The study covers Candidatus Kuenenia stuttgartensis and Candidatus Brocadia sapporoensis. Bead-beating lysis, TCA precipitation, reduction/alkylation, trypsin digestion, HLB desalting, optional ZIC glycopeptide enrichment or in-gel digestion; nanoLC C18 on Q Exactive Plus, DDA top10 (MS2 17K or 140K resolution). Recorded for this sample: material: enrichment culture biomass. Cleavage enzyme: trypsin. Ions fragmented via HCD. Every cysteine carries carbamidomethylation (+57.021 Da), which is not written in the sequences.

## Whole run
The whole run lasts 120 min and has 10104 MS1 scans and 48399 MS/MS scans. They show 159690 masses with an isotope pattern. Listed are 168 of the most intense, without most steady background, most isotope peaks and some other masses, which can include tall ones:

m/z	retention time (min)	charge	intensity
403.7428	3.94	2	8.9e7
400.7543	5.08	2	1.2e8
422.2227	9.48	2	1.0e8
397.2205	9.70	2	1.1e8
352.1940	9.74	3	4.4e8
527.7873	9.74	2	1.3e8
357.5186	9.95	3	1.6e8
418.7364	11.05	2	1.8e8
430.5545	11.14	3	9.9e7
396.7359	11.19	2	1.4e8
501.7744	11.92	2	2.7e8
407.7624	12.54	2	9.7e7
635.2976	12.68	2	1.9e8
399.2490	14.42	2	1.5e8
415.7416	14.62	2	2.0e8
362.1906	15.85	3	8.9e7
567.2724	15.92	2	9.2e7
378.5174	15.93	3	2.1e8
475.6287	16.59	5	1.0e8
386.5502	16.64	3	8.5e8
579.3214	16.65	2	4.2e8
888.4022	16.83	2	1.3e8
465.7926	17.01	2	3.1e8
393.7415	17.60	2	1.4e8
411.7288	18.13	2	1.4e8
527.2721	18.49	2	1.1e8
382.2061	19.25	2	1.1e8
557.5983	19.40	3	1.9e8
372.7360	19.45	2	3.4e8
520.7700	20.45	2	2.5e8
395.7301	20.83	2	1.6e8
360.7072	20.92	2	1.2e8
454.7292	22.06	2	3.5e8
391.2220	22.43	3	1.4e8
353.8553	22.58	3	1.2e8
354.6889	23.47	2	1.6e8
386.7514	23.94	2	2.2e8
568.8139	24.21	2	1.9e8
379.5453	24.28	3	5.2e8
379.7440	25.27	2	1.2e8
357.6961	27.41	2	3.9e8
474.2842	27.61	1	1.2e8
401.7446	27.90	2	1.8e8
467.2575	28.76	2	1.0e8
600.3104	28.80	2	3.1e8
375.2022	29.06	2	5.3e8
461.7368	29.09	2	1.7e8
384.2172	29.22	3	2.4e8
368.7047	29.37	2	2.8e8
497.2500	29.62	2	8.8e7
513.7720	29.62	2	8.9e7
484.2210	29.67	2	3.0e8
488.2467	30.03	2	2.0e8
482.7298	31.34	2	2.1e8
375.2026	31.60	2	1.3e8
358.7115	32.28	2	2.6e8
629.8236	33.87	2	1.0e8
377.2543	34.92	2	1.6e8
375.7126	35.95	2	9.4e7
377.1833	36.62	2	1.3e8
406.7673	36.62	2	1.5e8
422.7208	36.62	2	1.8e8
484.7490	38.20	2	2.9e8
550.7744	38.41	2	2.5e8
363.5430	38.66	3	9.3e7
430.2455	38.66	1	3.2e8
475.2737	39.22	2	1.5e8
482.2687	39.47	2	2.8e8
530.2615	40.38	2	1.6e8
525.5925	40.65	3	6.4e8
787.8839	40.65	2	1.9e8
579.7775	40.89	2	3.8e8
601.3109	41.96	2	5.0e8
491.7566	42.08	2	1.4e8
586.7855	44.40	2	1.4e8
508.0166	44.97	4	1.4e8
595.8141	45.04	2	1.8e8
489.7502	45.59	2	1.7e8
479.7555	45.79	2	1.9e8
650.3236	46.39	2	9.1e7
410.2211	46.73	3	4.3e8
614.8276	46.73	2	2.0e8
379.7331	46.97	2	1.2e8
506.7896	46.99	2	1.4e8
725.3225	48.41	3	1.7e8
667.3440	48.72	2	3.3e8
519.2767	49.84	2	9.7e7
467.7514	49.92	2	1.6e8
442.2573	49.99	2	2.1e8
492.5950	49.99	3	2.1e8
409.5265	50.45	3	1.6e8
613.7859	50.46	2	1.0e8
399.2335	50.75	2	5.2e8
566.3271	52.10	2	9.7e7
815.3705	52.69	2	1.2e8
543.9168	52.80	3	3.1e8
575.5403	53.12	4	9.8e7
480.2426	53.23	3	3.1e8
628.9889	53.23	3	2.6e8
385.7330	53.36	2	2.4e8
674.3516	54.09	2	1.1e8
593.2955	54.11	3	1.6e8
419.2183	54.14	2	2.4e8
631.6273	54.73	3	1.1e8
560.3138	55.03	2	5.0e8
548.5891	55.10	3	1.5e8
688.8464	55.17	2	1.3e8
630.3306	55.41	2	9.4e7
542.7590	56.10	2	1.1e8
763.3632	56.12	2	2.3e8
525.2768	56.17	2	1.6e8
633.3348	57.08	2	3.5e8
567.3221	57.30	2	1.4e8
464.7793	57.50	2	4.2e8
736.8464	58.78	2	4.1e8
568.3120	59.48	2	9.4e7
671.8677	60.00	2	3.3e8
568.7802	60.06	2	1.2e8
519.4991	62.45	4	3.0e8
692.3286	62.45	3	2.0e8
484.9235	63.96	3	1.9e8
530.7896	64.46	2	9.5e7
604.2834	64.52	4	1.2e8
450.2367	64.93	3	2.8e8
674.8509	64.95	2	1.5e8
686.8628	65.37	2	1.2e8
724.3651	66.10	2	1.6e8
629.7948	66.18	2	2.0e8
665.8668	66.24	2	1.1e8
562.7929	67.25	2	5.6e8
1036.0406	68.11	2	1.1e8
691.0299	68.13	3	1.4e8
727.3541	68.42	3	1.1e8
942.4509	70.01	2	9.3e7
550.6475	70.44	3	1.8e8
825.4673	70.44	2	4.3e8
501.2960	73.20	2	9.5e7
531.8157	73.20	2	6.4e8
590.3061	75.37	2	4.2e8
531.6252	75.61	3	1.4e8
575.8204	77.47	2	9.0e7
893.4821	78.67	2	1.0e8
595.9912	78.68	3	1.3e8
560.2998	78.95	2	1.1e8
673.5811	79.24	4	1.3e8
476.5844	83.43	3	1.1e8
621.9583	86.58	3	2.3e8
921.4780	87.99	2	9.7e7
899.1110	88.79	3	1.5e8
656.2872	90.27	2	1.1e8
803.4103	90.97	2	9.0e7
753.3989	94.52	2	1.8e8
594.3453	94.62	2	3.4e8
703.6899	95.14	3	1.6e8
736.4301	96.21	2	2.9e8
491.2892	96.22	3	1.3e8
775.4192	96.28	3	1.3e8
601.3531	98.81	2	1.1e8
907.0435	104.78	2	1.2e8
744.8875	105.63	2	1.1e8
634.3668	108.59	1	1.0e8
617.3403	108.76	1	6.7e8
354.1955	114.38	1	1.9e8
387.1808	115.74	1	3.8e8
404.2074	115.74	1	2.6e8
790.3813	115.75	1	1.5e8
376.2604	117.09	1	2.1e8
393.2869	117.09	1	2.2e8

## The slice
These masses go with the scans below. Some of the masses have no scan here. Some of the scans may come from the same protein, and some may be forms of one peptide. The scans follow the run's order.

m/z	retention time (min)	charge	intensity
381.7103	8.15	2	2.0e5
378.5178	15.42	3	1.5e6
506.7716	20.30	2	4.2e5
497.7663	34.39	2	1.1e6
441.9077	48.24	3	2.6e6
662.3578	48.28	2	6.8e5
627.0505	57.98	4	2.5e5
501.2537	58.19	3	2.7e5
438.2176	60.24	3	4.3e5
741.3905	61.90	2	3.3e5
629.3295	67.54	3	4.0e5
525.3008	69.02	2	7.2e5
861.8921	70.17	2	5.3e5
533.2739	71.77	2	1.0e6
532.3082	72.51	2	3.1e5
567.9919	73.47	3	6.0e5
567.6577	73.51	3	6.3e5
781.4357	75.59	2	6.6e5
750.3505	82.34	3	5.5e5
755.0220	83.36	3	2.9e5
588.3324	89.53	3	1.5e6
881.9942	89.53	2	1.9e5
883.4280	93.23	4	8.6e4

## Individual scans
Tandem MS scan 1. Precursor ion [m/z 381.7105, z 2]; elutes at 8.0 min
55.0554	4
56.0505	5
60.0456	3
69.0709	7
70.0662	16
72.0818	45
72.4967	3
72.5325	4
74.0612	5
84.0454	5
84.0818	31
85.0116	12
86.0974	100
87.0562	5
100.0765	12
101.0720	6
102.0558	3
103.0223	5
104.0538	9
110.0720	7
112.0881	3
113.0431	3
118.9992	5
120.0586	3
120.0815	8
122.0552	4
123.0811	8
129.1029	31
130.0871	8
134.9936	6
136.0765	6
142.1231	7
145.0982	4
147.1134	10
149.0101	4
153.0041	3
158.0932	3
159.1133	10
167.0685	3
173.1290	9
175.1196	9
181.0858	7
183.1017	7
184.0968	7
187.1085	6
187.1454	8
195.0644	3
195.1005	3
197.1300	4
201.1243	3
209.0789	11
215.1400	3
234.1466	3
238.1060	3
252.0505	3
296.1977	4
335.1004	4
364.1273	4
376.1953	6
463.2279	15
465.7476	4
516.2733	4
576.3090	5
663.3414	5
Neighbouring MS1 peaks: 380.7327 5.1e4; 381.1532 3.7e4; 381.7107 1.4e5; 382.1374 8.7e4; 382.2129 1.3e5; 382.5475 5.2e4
Proposed peptide: VSISGSGR (secure)
Identified fragments:
* 60.05 = imm. S
* 72.08 = imm. V
* 86.10 = imm. L/I
* 112.09 = imm. R-NH3
* 158.09 = y1-NH3
* 159.11 = a2
* 175.12 = y1
* 187.11 = b2
* 376.20 = y4
* 463.23 = y5
* 576.31 = y6
* 663.34 = y7

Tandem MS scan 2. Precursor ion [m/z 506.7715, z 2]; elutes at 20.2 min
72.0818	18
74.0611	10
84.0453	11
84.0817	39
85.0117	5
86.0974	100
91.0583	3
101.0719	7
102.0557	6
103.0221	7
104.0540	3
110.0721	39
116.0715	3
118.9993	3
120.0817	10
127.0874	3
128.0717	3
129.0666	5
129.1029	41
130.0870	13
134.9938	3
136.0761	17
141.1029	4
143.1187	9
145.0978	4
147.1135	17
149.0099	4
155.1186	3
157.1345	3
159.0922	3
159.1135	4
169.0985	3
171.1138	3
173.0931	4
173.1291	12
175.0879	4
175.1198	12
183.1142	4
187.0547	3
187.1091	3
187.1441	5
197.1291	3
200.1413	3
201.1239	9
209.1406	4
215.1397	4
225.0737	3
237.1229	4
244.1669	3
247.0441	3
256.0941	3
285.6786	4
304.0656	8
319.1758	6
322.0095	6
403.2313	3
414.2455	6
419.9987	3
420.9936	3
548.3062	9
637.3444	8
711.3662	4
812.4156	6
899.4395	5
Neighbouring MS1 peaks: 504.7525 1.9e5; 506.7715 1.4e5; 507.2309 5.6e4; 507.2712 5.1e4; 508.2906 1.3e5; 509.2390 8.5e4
Proposed peptide: ISTYGSGTVK (secure)
Identified fragments:
* 72.08 = imm. V
* 74.06 = imm. T
* 84.08 = imm. K-NH3
* 86.10 = imm. L/I
* 129.10 = y1-H2O
* 130.09 = y1-NH3
* 136.08 = imm. Y
* 147.11 = y1
* 173.13 = a2
* 183.11 = b2-H2O
* 201.12 = b2
* 548.31 = y6
* 711.37 = y7
* 812.42 = y8
* 899.44 = y9

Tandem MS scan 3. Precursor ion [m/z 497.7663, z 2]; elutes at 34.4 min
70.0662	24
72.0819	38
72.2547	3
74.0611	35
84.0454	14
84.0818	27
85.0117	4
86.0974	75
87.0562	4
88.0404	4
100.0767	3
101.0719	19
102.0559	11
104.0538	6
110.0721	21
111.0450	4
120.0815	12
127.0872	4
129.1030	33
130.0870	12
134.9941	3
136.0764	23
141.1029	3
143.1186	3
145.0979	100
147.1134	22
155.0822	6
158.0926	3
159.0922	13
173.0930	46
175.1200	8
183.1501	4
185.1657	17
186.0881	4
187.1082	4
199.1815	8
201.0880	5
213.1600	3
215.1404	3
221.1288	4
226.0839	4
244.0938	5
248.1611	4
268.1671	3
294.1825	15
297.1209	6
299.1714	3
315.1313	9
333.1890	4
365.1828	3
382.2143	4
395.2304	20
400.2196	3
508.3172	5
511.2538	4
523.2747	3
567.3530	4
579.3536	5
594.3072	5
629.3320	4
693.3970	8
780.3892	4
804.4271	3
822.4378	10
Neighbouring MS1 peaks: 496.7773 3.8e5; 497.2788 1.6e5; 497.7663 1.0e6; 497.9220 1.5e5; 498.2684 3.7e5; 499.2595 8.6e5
Proposed peptide: TAENALTFK (secure)
Identified fragments:
* 74.06 = a1
* 84.05 = imm. E-H2O
* 84.08 = imm. K-NH3
* 86.10 = imm. L/I
* 87.06 = imm. N
* 102.06 = imm. E
* 120.08 = imm. F
* 129.10 = y1-H2O
* 130.09 = y1-NH3
* 145.10 = a2
* 147.11 = y1
* 155.08 = b2-H2O
* 158.09 = int(NA-CO)
* 173.09 = b2
* 186.09 = int(NA)
* 201.09 = int(AE)
* 215.14 = int(LT)
* 226.08 = int(EN-H2O)
* 244.09 = int(EN)
* 294.18 = y2
* 297.12 = int(AEN-H2O)
* 299.17 = int(NAL)
* 315.13 = int(AEN)
* 395.23 = y3
* 400.22 = int(NALT)
* 508.32 = y4
* 579.35 = y5
* 693.40 = y6
* 804.43 = y7-H2O
* 822.44 = y7

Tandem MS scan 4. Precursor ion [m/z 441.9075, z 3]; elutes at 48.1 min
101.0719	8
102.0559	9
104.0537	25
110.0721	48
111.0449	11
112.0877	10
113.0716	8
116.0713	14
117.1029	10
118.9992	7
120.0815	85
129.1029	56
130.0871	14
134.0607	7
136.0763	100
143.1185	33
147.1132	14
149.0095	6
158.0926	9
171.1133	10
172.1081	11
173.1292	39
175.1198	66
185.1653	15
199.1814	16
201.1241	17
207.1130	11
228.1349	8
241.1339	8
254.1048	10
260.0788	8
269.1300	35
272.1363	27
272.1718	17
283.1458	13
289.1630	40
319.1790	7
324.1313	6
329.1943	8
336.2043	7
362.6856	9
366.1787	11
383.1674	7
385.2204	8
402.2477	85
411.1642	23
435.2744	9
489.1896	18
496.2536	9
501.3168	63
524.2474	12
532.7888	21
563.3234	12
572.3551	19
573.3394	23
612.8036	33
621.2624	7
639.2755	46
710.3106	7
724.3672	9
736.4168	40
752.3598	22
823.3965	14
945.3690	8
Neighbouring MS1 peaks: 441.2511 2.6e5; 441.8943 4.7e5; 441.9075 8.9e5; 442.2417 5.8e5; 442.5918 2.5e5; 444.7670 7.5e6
Proposed peptide: SGEHIDLAVINR (secure)
Identified fragments:
* 102.06 = imm. E
* 110.07 = imm. H
* 112.09 = imm. R-NH3
* 158.09 = y1-NH3
* 175.12 = y1
* 272.14 = y2-NH3
* 289.16 = y2
* 324.13 = int(GEH)
* 366.18 = int(HID)
* 383.17 = a4
* 385.22 = y3-NH3
* 402.25 = y3
* 411.16 = b4
* 496.25 = a5
* 501.32 = y4
* 524.25 = b5
* 572.36 = y5
* 621.26 = b6-H2O
* 639.28 = b6
* 724.37 = a7
* 752.36 = b7
* 823.40 = b8

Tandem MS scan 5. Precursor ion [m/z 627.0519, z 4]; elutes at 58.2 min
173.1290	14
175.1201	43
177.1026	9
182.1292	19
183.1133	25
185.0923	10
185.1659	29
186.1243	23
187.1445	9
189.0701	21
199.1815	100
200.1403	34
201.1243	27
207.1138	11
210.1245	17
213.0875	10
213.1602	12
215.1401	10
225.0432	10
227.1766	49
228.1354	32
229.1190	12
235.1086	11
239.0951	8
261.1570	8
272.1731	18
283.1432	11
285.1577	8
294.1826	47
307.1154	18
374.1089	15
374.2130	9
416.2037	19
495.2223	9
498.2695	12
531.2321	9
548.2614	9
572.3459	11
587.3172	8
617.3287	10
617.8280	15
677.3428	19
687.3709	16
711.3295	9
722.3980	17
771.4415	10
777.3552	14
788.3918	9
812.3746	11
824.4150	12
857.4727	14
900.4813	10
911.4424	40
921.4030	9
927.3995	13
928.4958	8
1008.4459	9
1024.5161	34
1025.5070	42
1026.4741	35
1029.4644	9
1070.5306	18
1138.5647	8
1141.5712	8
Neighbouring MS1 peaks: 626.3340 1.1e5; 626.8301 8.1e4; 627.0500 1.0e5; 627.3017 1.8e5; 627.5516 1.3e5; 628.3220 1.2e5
Proposed peptide: MGINVEMSHHEVAPGQHEIDFK (favoured)
Identified fragments:
* 189.07 = b2
* 294.18 = y2
* 788.39 = y6
* 1070.53 = y9
* 1141.57 = y10

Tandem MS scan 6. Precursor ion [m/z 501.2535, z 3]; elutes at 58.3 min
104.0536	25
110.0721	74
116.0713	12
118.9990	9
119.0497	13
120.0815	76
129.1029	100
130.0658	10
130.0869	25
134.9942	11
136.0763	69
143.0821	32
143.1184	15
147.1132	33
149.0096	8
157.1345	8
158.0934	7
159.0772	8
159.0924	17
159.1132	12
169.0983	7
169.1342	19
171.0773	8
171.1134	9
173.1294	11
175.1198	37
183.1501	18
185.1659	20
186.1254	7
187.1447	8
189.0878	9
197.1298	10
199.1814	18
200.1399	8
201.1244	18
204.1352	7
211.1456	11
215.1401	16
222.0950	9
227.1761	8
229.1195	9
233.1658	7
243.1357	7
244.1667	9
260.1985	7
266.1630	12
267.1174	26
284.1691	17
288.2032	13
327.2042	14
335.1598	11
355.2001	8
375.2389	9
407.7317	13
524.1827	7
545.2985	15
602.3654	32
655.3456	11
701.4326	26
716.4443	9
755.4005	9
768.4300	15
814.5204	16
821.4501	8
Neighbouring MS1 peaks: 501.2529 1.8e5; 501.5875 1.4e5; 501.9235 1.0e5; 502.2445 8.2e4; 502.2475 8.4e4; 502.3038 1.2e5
Proposed peptide: MYNDPIIEEIHK (favoured)
Identified fragments:
* 104.05 = imm. M
* 110.07 = imm. H
* 129.10 = y1-H2O
* 130.09 = y1-NH3
* 136.08 = imm. Y
* 147.11 = y1
* 266.16 = y2-H2O
* 267.12 = a2
* 284.17 = y2
* 524.18 = b4
* 655.35 = y5
* 768.43 = y6

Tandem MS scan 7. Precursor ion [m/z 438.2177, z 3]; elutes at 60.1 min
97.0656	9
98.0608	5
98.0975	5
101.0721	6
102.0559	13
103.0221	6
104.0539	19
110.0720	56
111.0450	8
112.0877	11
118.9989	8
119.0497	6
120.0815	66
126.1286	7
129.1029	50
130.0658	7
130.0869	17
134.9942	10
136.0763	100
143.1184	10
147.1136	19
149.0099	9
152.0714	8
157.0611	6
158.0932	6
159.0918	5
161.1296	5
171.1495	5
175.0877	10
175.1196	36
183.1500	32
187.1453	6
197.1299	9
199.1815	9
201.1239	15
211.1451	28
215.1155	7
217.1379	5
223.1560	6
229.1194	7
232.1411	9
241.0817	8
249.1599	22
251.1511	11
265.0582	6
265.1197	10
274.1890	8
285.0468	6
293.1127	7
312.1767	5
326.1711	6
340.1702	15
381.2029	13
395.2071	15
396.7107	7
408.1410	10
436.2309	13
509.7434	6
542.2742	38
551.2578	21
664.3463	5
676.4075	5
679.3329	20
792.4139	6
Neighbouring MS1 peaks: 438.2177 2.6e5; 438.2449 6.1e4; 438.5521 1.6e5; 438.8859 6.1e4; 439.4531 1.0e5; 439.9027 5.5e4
Proposed peptide: LYEDLHFYGR (secure)
Identified fragments:
* 102.06 = imm. E
* 110.07 = imm. H
* 112.09 = imm. R-NH3
* 120.08 = imm. F
* 136.08 = imm. Y
* 158.09 = y1-NH3
* 175.12 = y1
* 201.12 = int(DL-CO)
* 215.12 = y2-NH3
* 223.16 = int(LH-CO)
* 229.12 = int(DL)
* 232.14 = y2
* 249.16 = a2
* 251.15 = int(LH)
* 265.12 = int(YE-CO)
* 293.11 = int(YE)
* 340.17 = y5++
* 395.21 = y3
* 396.71 = y6++
* 408.14 = int(YED)
* 509.74 = y8-H2O++
* 542.27 = y4
* 679.33 = y5
* 792.41 = y6

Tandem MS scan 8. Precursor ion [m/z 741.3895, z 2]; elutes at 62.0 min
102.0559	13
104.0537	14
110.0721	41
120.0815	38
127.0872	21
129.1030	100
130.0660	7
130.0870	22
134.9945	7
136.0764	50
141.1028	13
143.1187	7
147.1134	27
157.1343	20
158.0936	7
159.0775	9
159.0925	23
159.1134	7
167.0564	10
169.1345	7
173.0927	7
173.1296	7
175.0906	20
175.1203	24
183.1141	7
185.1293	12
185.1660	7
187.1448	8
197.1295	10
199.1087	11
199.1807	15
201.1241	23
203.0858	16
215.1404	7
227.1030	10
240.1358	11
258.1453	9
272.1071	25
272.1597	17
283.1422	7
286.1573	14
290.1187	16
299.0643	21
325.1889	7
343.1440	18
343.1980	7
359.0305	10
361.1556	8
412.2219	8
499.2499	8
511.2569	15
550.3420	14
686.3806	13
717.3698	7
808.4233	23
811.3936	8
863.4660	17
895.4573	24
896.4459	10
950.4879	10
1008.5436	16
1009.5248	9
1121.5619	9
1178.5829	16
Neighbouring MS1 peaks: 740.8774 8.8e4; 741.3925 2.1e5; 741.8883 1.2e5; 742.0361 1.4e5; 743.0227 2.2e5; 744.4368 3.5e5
Proposed peptide: AMSAILSPTVNSYK (secure)
Identified fragments:
* 104.05 = imm. M
* 129.10 = y1-H2O
* 130.09 = y1-NH3
* 136.08 = imm. Y
* 147.11 = y1
* 175.09 = a2
* 203.09 = b2
* 272.11 = b3-H2O
* 272.16 = int(SAI)
* 290.12 = b3
* 343.14 = b4-H2O
* 361.16 = b4
* 412.22 = int(PTVN)
* 499.25 = int(PTVNS)
* 511.26 = y4
* 808.42 = y7
* 895.46 = y8
* 1008.54 = y9

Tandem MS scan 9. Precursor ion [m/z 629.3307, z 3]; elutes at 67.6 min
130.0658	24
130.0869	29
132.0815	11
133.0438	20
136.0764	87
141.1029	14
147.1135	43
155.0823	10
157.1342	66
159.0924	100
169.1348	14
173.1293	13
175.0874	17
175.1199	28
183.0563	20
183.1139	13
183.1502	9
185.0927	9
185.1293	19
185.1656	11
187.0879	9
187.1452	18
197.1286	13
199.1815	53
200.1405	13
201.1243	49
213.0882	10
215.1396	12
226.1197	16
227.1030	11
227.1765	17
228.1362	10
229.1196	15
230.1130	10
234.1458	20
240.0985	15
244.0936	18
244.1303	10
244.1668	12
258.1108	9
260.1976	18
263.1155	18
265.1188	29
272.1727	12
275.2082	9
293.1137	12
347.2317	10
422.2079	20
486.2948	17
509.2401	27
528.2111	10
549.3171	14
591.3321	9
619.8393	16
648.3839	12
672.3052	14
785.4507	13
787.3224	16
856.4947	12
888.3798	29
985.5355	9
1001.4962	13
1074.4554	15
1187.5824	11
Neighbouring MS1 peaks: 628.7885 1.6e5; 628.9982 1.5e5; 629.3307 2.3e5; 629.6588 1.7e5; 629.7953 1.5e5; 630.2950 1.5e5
Proposed peptide: YEQQVGPVEAHVFGGLR (probable)
Identified fragments:
* 136.08 = imm. Y
* 175.12 = y1
* 265.12 = a2
* 293.11 = b2
* 549.32 = y5
* 591.33 = y11++
* 619.84 = y12++
* 648.38 = y6
* 785.45 = y7
* 856.49 = y8
* 985.54 = y9
Apparently also in the isolation window: ALWTDYSGMSK [z=2] - y1 147.11, b2 185.13, y2 234.15, y4 422.21, y5 509.24, y6 672.31, y8 888.38, y9 1074.46

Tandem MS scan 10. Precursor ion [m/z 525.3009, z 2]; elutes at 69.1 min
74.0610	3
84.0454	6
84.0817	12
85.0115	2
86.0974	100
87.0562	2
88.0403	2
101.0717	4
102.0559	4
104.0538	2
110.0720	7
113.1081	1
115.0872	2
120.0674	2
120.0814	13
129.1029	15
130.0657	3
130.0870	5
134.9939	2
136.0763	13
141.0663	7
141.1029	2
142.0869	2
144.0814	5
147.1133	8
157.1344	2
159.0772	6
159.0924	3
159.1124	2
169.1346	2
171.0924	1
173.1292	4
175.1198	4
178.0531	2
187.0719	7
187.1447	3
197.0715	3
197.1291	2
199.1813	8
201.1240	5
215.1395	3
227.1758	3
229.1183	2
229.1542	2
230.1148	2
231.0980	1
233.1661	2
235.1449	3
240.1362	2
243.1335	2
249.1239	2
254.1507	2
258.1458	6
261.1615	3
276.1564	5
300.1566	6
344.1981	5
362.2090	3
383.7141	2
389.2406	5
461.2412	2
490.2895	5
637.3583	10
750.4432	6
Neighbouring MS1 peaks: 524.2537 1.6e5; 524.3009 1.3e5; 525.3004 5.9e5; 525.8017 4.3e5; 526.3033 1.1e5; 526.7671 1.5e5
Proposed peptide: ADIIFTLEK (secure)
Identified fragments:
* 74.06 = imm. T
* 84.05 = imm. E-H2O
* 84.08 = imm. K-NH3
* 86.10 = imm. L/I
* 88.04 = imm. D
* 102.06 = imm. E
* 120.08 = imm. F
* 129.10 = y1-H2O
* 130.09 = y1-NH3
* 147.11 = y1
* 159.08 = a2
* 187.07 = b2
* 187.14 = int(TL-CO)
* 197.13 = int(TL-H2O)
* 199.18 = int(II-CO)
* 201.12 = int(DI-CO)
* 215.14 = int(TL)
* 227.18 = int(II)
* 229.12 = int(DI)
* 233.17 = int(IF-CO)
* 243.13 = int(LE)
* 249.12 = int(FT)
* 258.15 = y2-H2O
* 261.16 = int(IF)
* 276.16 = y2
* 300.16 = b3
* 344.20 = int(IFT-H2O)
* 362.21 = int(IFT)
* 389.24 = y3
* 490.29 = y4
* 637.36 = y5
* 750.44 = y6

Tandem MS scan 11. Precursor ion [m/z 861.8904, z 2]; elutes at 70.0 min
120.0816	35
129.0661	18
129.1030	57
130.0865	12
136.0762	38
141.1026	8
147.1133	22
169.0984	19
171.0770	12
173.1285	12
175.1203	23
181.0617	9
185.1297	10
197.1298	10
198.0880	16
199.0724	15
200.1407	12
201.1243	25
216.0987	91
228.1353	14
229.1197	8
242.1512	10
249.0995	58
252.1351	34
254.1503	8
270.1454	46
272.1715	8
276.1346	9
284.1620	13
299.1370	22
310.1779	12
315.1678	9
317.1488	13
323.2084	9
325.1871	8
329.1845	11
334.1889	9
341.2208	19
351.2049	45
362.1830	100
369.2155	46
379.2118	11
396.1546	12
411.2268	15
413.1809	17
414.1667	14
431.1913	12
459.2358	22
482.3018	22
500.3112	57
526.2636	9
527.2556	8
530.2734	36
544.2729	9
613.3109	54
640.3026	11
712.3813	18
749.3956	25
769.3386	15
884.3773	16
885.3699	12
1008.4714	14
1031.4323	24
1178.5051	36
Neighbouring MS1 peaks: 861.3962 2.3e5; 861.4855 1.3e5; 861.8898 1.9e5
Proposed peptide: TNTNIFFDENDTYK with an M+1 precursor (secure)
Identified fragments:
* 120.08 = imm. F
* 129.10 = y1-H2O
* 130.09 = y1-NH3
* 136.08 = imm. Y
* 147.11 = y1
* 198.09 = b2-H2O
* 199.07 = b2-NH3
* 216.10 = b2
* 299.14 = b3-H2O
* 310.18 = y2
* 317.15 = b3
* 329.18 = int(TNI)
* 411.23 = y3
* 413.18 = b4-H2O
* 414.17 = b4-NH3
* 431.19 = b4
* 526.26 = b5-H2O
* 527.26 = b5-NH3
* 544.27 = b5
* 640.30 = y5
* 769.34 = y6
* 884.38 = y7
* 1031.43 = y8
* 1178.51 = y9

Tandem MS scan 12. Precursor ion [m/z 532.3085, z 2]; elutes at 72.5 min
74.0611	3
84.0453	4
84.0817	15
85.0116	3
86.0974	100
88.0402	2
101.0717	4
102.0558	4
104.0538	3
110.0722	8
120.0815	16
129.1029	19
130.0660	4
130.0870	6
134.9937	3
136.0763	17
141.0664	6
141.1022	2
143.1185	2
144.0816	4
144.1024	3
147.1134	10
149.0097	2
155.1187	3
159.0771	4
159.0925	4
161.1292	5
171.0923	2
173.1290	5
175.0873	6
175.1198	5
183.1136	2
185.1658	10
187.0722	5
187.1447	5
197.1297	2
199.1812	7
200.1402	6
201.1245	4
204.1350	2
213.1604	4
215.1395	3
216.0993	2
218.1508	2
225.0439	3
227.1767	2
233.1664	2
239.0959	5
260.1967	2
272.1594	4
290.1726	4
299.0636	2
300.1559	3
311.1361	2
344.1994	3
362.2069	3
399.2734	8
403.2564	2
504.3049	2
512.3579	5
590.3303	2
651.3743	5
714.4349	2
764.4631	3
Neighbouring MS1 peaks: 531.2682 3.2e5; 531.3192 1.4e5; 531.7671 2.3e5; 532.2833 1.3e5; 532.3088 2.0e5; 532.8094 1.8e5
Compared with scan 10, the neutral mass is about 14.02 Da heavier. Shared peaks include scan 10's b2, b3 and y1. Moved by the same mass: that scan's y2 to 290.17, y3 to 403.26, y4 to 504.30, y5 to 651.37, y6 to 764.46.
Proposed peptide: ADIIFTLE(+14.02)K (favoured)
Identified fragments:
* 74.06 = imm. T
* 84.08 = imm. K-NH3
* 86.10 = imm. L/I
* 88.04 = imm. D
* 120.08 = imm. F
* 129.10 = y1-H2O
* 130.09 = y1-NH3
* 147.11 = y1
* 159.08 = a2
* 187.07 = b2
* 187.14 = int(TL-CO)
* 197.13 = int(TL-H2O)
* 199.18 = int(II-CO)
* 215.14 = int(TL)
* 227.18 = int(II)
* 272.16 = a3
* 290.17 = y2
* 300.16 = b3
* 344.20 = int(IFT-H2O)
* 362.21 = int(IFT)
* 403.26 = y3
* 504.30 = y4
* 651.37 = y5
* 764.46 = y6

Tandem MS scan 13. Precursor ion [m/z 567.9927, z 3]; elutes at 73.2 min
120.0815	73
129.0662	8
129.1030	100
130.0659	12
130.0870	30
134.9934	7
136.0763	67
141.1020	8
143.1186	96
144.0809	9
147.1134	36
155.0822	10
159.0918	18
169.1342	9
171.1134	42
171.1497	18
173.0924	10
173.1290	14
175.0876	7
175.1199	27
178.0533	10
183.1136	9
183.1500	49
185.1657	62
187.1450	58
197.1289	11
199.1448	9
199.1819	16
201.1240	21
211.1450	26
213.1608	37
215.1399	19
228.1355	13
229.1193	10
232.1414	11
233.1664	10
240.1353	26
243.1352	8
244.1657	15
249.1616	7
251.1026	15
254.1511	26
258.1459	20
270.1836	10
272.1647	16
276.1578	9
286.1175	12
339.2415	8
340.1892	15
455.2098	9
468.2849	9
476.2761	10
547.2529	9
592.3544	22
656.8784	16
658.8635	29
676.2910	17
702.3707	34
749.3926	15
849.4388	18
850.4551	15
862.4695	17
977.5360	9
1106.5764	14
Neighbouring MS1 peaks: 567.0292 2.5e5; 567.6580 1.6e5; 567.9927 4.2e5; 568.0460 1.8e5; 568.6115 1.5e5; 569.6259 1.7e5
Proposed peptide: AVTIPIEKFPESLEK with an M+1 precursor (secure)
Identified fragments:
* 120.08 = imm. F
* 129.10 = y1-H2O
* 130.07 = y2-NH3++
* 130.09 = y1-NH3
* 143.12 = a2
* 147.11 = y1
* 171.11 = b2
* 244.17 = a3
* 254.15 = b3-H2O
* 258.15 = y2-H2O
* 272.16 = b3
* 276.16 = y2
* 340.19 = int(PIE)
* 468.28 = int(PIEK)
* 476.28 = y4
* 658.86 = y11++
* 702.37 = y6
* 849.44 = y7
* 977.54 = y8
* 1106.58 = y9

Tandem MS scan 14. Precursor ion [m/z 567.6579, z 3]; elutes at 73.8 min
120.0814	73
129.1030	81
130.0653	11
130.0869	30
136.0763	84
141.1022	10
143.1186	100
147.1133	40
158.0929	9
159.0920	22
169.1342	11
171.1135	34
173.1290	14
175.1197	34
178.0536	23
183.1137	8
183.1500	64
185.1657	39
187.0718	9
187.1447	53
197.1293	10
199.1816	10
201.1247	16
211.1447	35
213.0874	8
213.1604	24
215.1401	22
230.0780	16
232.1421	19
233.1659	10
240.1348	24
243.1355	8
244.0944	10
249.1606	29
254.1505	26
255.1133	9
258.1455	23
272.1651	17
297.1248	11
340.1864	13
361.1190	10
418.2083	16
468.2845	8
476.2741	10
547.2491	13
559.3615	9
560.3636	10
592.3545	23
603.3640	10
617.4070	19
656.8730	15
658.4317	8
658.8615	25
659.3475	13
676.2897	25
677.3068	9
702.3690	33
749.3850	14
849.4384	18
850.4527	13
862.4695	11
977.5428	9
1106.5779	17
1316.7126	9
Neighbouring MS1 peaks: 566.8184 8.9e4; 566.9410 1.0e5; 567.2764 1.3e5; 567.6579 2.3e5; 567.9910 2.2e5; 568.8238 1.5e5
Proposed peptide: AVTIPIEKFPESLEK (secure)
Identified fragments:
* 120.08 = imm. F
* 129.10 = y1-H2O
* 130.09 = y1-NH3
* 143.12 = a2
* 147.11 = y1
* 171.11 = b2
* 254.15 = b3-H2O
* 258.15 = y2-H2O
* 272.17 = b3
* 340.19 = int(PIE)
* 468.28 = int(PIEK)
* 476.27 = y4
* 658.86 = y11++
* 702.37 = y6
* 849.44 = y7
* 977.54 = y8
* 1106.58 = y9
* 1316.71 = y11

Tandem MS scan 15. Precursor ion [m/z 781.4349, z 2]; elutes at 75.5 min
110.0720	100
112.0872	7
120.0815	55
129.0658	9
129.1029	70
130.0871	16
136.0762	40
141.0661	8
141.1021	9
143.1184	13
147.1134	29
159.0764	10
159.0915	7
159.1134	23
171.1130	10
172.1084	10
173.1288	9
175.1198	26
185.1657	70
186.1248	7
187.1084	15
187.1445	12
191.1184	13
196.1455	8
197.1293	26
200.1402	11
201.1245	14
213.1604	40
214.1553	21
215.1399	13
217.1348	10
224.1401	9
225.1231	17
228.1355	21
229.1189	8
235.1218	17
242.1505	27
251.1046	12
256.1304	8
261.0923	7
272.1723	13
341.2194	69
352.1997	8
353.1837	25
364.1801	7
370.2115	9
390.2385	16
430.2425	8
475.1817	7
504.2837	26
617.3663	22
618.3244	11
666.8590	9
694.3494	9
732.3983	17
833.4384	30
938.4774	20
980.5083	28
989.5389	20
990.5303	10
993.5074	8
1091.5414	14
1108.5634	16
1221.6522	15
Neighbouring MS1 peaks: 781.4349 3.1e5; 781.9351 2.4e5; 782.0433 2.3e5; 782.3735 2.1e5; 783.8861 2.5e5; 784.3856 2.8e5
Proposed peptide: LVQLQFTDINGSVK (secure)
Identified fragments:
* 120.08 = imm. F
* 129.10 = y1-H2O
* 130.09 = y1-NH3
* 147.11 = y1
* 185.17 = a2
* 213.16 = b2
* 341.22 = b3
* 370.21 = int(QLQ)
* 390.24 = y4
* 504.28 = y5
* 617.37 = y6
* 732.40 = y7
* 833.44 = y8
* 980.51 = y9
* 1091.54 = y10-NH3
* 1108.56 = y10
* 1221.65 = y11

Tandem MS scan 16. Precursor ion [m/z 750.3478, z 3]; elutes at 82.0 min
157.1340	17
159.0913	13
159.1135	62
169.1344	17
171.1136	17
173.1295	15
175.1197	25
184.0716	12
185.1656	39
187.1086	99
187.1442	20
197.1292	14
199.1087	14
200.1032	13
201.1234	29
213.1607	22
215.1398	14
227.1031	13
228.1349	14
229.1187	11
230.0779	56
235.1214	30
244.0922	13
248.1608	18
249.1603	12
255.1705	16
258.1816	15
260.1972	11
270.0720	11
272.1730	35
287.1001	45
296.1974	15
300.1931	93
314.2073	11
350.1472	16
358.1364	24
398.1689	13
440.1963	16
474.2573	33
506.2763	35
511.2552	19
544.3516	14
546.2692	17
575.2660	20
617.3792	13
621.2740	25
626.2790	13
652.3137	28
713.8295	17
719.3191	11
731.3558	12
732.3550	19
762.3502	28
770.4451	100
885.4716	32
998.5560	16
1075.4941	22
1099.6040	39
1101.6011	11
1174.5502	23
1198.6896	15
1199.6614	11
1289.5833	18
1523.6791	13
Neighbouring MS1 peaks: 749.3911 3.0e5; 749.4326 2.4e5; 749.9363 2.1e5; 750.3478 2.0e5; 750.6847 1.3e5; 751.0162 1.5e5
Proposed peptide: NDGAVAPTPHDVGSYFDFSPR (secure)
Identified fragments:
* 175.12 = y1
* 228.13 = int(GAV)
* 230.08 = b2
* 244.09 = int(DGA)
* 270.07 = b3-NH3
* 272.17 = y2
* 287.10 = b3
* 350.15 = int(PHD)
* 358.14 = b4
* 506.28 = y4
* 713.83 = y12++
* 762.35 = y13++
* 1075.49 = b11
* 1174.55 = b12
* 1289.58 = y11
* 1523.68 = y13
Apparently also in the isolation window: SVLVTIDPEGNILK [z=2] - b2 187.11, y2 260.20, b3 300.19, y5 544.35, y7 770.45, y8 885.47, y9 998.56, y10 1099.60

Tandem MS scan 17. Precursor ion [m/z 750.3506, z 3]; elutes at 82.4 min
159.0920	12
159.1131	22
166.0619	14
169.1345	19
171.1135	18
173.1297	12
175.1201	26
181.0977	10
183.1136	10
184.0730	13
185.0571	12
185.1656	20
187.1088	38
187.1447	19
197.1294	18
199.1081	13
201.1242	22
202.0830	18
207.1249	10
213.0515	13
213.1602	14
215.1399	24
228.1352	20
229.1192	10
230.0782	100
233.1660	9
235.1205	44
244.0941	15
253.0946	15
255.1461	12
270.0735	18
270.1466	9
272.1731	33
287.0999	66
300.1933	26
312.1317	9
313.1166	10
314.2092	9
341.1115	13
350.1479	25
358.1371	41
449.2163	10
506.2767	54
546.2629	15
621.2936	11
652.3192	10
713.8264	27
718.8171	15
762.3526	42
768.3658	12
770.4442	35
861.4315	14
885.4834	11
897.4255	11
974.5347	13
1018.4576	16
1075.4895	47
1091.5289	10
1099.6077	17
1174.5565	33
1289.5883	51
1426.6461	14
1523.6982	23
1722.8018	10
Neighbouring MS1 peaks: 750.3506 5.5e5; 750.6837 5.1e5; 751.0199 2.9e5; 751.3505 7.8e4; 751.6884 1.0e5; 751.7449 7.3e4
The same precursor as scan 16 and at about the same time. Shared peaks include scan 16's b12, y1, y2, y4, y11, y12++, y13 and y13++.
Proposed peptide: NDGAVAPTPHDVGSYFDFSPR (secure)
Identified fragments:
* 171.11 = int(AV)
* 175.12 = y1
* 181.10 = int(PT-H2O)
* 199.11 = int(PT)
* 202.08 = a2
* 207.12 = int(PH-CO)
* 213.05 = b2-NH3
* 228.14 = int(GAV)
* 230.08 = b2
* 235.12 = int(PH)
* 244.09 = int(DGA)
* 253.09 = int(HD)
* 255.15 = y2-NH3
* 270.07 = b3-NH3
* 270.15 = int(APT)
* 272.17 = y2
* 287.10 = b3
* 341.11 = b4-NH3
* 350.15 = int(PHD)
* 358.14 = b4
* 449.22 = int(PHDV)
* 506.28 = y4
* 713.83 = y12++
* 762.35 = y13++
* 768.37 = y6
* 1018.46 = y8
* 1075.49 = b11
* 1174.56 = b12
* 1289.59 = y11
* 1426.65 = y12
* 1523.70 = y13

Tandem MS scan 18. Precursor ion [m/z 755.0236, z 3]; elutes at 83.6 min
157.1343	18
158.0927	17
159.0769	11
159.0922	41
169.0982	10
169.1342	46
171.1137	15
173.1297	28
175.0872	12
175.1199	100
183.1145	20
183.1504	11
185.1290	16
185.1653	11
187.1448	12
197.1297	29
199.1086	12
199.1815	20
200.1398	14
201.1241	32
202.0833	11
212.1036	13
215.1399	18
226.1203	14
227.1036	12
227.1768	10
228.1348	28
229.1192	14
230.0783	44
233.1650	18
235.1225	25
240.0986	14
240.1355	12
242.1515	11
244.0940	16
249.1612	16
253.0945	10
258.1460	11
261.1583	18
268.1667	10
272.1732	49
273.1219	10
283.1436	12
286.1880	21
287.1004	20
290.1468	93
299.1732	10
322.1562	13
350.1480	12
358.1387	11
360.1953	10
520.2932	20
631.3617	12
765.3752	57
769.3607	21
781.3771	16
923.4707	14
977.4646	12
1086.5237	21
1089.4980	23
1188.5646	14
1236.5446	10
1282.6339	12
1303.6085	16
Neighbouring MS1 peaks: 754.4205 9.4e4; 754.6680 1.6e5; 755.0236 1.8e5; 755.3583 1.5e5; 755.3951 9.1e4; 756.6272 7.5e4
Proposed peptide: unassigned

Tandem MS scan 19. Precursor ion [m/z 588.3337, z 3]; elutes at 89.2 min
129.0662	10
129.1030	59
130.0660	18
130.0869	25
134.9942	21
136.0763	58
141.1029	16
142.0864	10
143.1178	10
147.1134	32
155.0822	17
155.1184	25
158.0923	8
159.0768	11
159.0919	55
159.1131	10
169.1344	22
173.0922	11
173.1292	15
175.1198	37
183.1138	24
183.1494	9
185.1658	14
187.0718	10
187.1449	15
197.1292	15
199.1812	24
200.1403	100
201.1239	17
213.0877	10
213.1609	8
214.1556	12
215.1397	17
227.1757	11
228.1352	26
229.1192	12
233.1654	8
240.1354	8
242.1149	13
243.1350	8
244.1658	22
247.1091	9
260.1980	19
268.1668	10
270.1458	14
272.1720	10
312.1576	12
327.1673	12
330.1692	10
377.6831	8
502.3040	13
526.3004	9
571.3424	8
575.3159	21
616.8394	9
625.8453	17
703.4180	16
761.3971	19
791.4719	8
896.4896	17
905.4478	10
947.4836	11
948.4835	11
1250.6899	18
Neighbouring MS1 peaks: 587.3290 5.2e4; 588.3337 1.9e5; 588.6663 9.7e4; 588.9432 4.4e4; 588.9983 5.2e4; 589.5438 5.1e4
Proposed peptide: NIATLPGSLGEALHELK (probable)
Identified fragments:
* 129.10 = y1-H2O
* 130.09 = y1-NH3
* 147.11 = y1
* 200.14 = a2
* 228.14 = b2
* 242.11 = int(PGS)
* 260.20 = y2
* 268.17 = int(LPG)
* 526.30 = y4
* 616.84 = y12-H2O++
* 625.85 = y12++
* 896.49 = y8
* 1250.69 = y12

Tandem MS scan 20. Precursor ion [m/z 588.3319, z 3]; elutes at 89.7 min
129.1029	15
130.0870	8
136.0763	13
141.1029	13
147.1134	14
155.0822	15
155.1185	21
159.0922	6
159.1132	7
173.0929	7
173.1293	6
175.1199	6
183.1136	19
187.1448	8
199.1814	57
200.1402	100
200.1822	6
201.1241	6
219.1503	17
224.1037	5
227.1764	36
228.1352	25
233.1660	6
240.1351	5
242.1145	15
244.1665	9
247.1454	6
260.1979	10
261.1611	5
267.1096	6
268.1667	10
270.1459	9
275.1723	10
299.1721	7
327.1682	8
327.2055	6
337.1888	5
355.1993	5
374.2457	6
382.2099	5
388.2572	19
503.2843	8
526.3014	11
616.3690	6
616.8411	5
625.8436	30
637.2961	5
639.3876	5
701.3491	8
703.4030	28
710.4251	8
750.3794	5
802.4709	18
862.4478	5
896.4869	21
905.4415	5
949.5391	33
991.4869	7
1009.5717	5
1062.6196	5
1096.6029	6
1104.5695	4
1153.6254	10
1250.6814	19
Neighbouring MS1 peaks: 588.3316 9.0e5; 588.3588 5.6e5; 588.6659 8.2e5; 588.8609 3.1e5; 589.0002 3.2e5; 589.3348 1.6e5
Same precursor as scan 19 and at about the same time. Shared peaks include that scan's b2, y1, y2, y4, y8, y12 and y12++.
Proposed peptide: NIATLPGSLGEALHELK (secure)
Identified fragments:
* 129.10 = y1-H2O
* 130.09 = y1-NH3
* 147.11 = y1
* 200.14 = a2
* 224.10 = int(PGS-H2O)
* 228.14 = b2
* 242.11 = int(PGS)
* 260.20 = y2
* 268.17 = int(LPG)
* 299.17 = b3
* 355.20 = int(LPGS)
* 382.21 = b4-H2O
* 526.30 = y4
* 616.84 = y12-H2O++
* 625.84 = y12++
* 639.39 = y5
* 710.43 = y6
* 896.49 = y8
* 1009.57 = y9
* 1096.60 = y10
* 1153.63 = y11
* 1250.68 = y12

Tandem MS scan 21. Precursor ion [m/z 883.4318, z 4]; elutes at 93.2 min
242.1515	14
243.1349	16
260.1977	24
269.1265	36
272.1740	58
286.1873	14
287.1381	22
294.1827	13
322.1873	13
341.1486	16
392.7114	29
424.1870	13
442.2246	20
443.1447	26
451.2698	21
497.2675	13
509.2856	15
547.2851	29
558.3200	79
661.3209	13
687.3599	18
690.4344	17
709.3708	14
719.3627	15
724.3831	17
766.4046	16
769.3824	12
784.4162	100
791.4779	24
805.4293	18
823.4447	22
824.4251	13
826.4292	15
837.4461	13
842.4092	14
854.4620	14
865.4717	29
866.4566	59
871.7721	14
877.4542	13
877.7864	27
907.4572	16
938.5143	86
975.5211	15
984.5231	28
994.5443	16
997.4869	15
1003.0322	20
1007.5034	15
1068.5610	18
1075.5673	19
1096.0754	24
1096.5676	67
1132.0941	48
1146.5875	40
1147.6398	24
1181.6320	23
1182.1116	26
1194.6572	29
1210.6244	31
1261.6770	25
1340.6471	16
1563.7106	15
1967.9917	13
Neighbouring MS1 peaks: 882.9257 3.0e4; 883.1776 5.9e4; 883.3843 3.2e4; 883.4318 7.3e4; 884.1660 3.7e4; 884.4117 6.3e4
Proposed peptide: ASQYSSPDDDTVAGGGVAFRPFIDTHASLDYIR with an M+2 precursor (probable)
Identified fragments:
* 269.13 = b3-H2O
* 287.14 = b3
* 451.27 = y3
* 766.40 = y6
* 837.45 = y7
* 1075.57 = y9
* 1096.57 = y20++
* 1132.09 = y21++
* 1181.63 = y22++

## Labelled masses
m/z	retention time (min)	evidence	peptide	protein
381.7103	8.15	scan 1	VSISGSGR	Uncharacterized protein (Q1Q443)
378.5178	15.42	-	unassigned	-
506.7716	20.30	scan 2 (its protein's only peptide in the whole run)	ISTYGSGTVK	Uncharacterized protein (Q1Q4B4) (rests on one peptide)
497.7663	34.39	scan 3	TAENALTFK	Glutamine synthetase (A0A2C9CBX8)
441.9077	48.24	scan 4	SGEHIDLAVINR	Glutamine synthetase (A0A2C9CBX8)
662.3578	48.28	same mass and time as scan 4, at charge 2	SGEHIDLAVINR	Glutamine synthetase (A0A2C9CBX8)
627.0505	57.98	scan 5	MGINVEMSHHEVAPGQHEIDFK (uncertain)	Glutamine synthetase (A0A2C9CBX8), if the peptide is right
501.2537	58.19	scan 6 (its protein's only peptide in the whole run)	MYNDPIIEEIHK (uncertain)	Uncharacterized protein (Q1PYK8), if the peptide is right (rests on one peptide)
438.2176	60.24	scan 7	LYEDLHFYGR	Uncharacterized protein (Q1Q443)
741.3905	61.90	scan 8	AMSAILSPTVNSYK	Glutamine synthetase (A0A2C9CBX8)
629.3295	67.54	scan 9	YEQQVGPVEAHVFGGLR	Uncharacterized protein (Q1Q443)
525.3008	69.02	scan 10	ADIIFTLEK	Glutamine synthetase (A0A2C9CBX8)
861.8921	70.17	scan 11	TNTNIFFDENDTYK with an M+1 precursor	Glutamine synthetase (A0A2C9CBX8)
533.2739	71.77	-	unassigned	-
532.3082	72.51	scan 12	ADIIFTLE(+14.02)K (uncertain)	Glutamine synthetase (A0A2C9CBX8), if the peptide is right
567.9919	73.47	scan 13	AVTIPIEKFPESLEK with an M+1 precursor	Glutamine synthetase (A0A2C9CBX8)
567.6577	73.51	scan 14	AVTIPIEKFPESLEK	Glutamine synthetase (A0A2C9CBX8)
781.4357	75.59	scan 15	LVQLQFTDINGSVK	Glutamine synthetase (A0A2C9CBX8)
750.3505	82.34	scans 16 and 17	NDGAVAPTPHDVGSYFDFSPR	Glutamine synthetase (A0A2C9CBX8)
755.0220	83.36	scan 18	unassigned	-
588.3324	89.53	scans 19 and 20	NIATLPGSLGEALHELK	Glutamine synthetase (A0A2C9CBX8)
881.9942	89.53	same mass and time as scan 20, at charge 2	NIATLPGSLGEALHELK	Glutamine synthetase (A0A2C9CBX8)
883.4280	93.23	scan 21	ASQYSSPDDDTVAGGGVAFRPFIDTHASLDYIR with an M+2 precursor	Uncharacterized protein (Q1Q443)

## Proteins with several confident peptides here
- Scans 1, 7, 9 and 21: 4 peptides of Uncharacterized protein (kuste4024, Q1Q443, Kuenenia stuttgartiensis). These scans cover residues 180-187, 254-303 and 323-332 of its 559 residues.
- Scans 3, 4, 8, 10, 11, 13, 14, 15, 16, 17, 19 and 20: 9 peptides of Glutamine synthetase (glnA_2, A0A2C9CBX8, Kuenenia stuttgartiensis). These scans cover residues 2-13, 21-49, 141-161, 169-177, 206-214, 254-267, 285-298 and 388-404 of its 448 residues. Scans 5 and 12 may belong here too.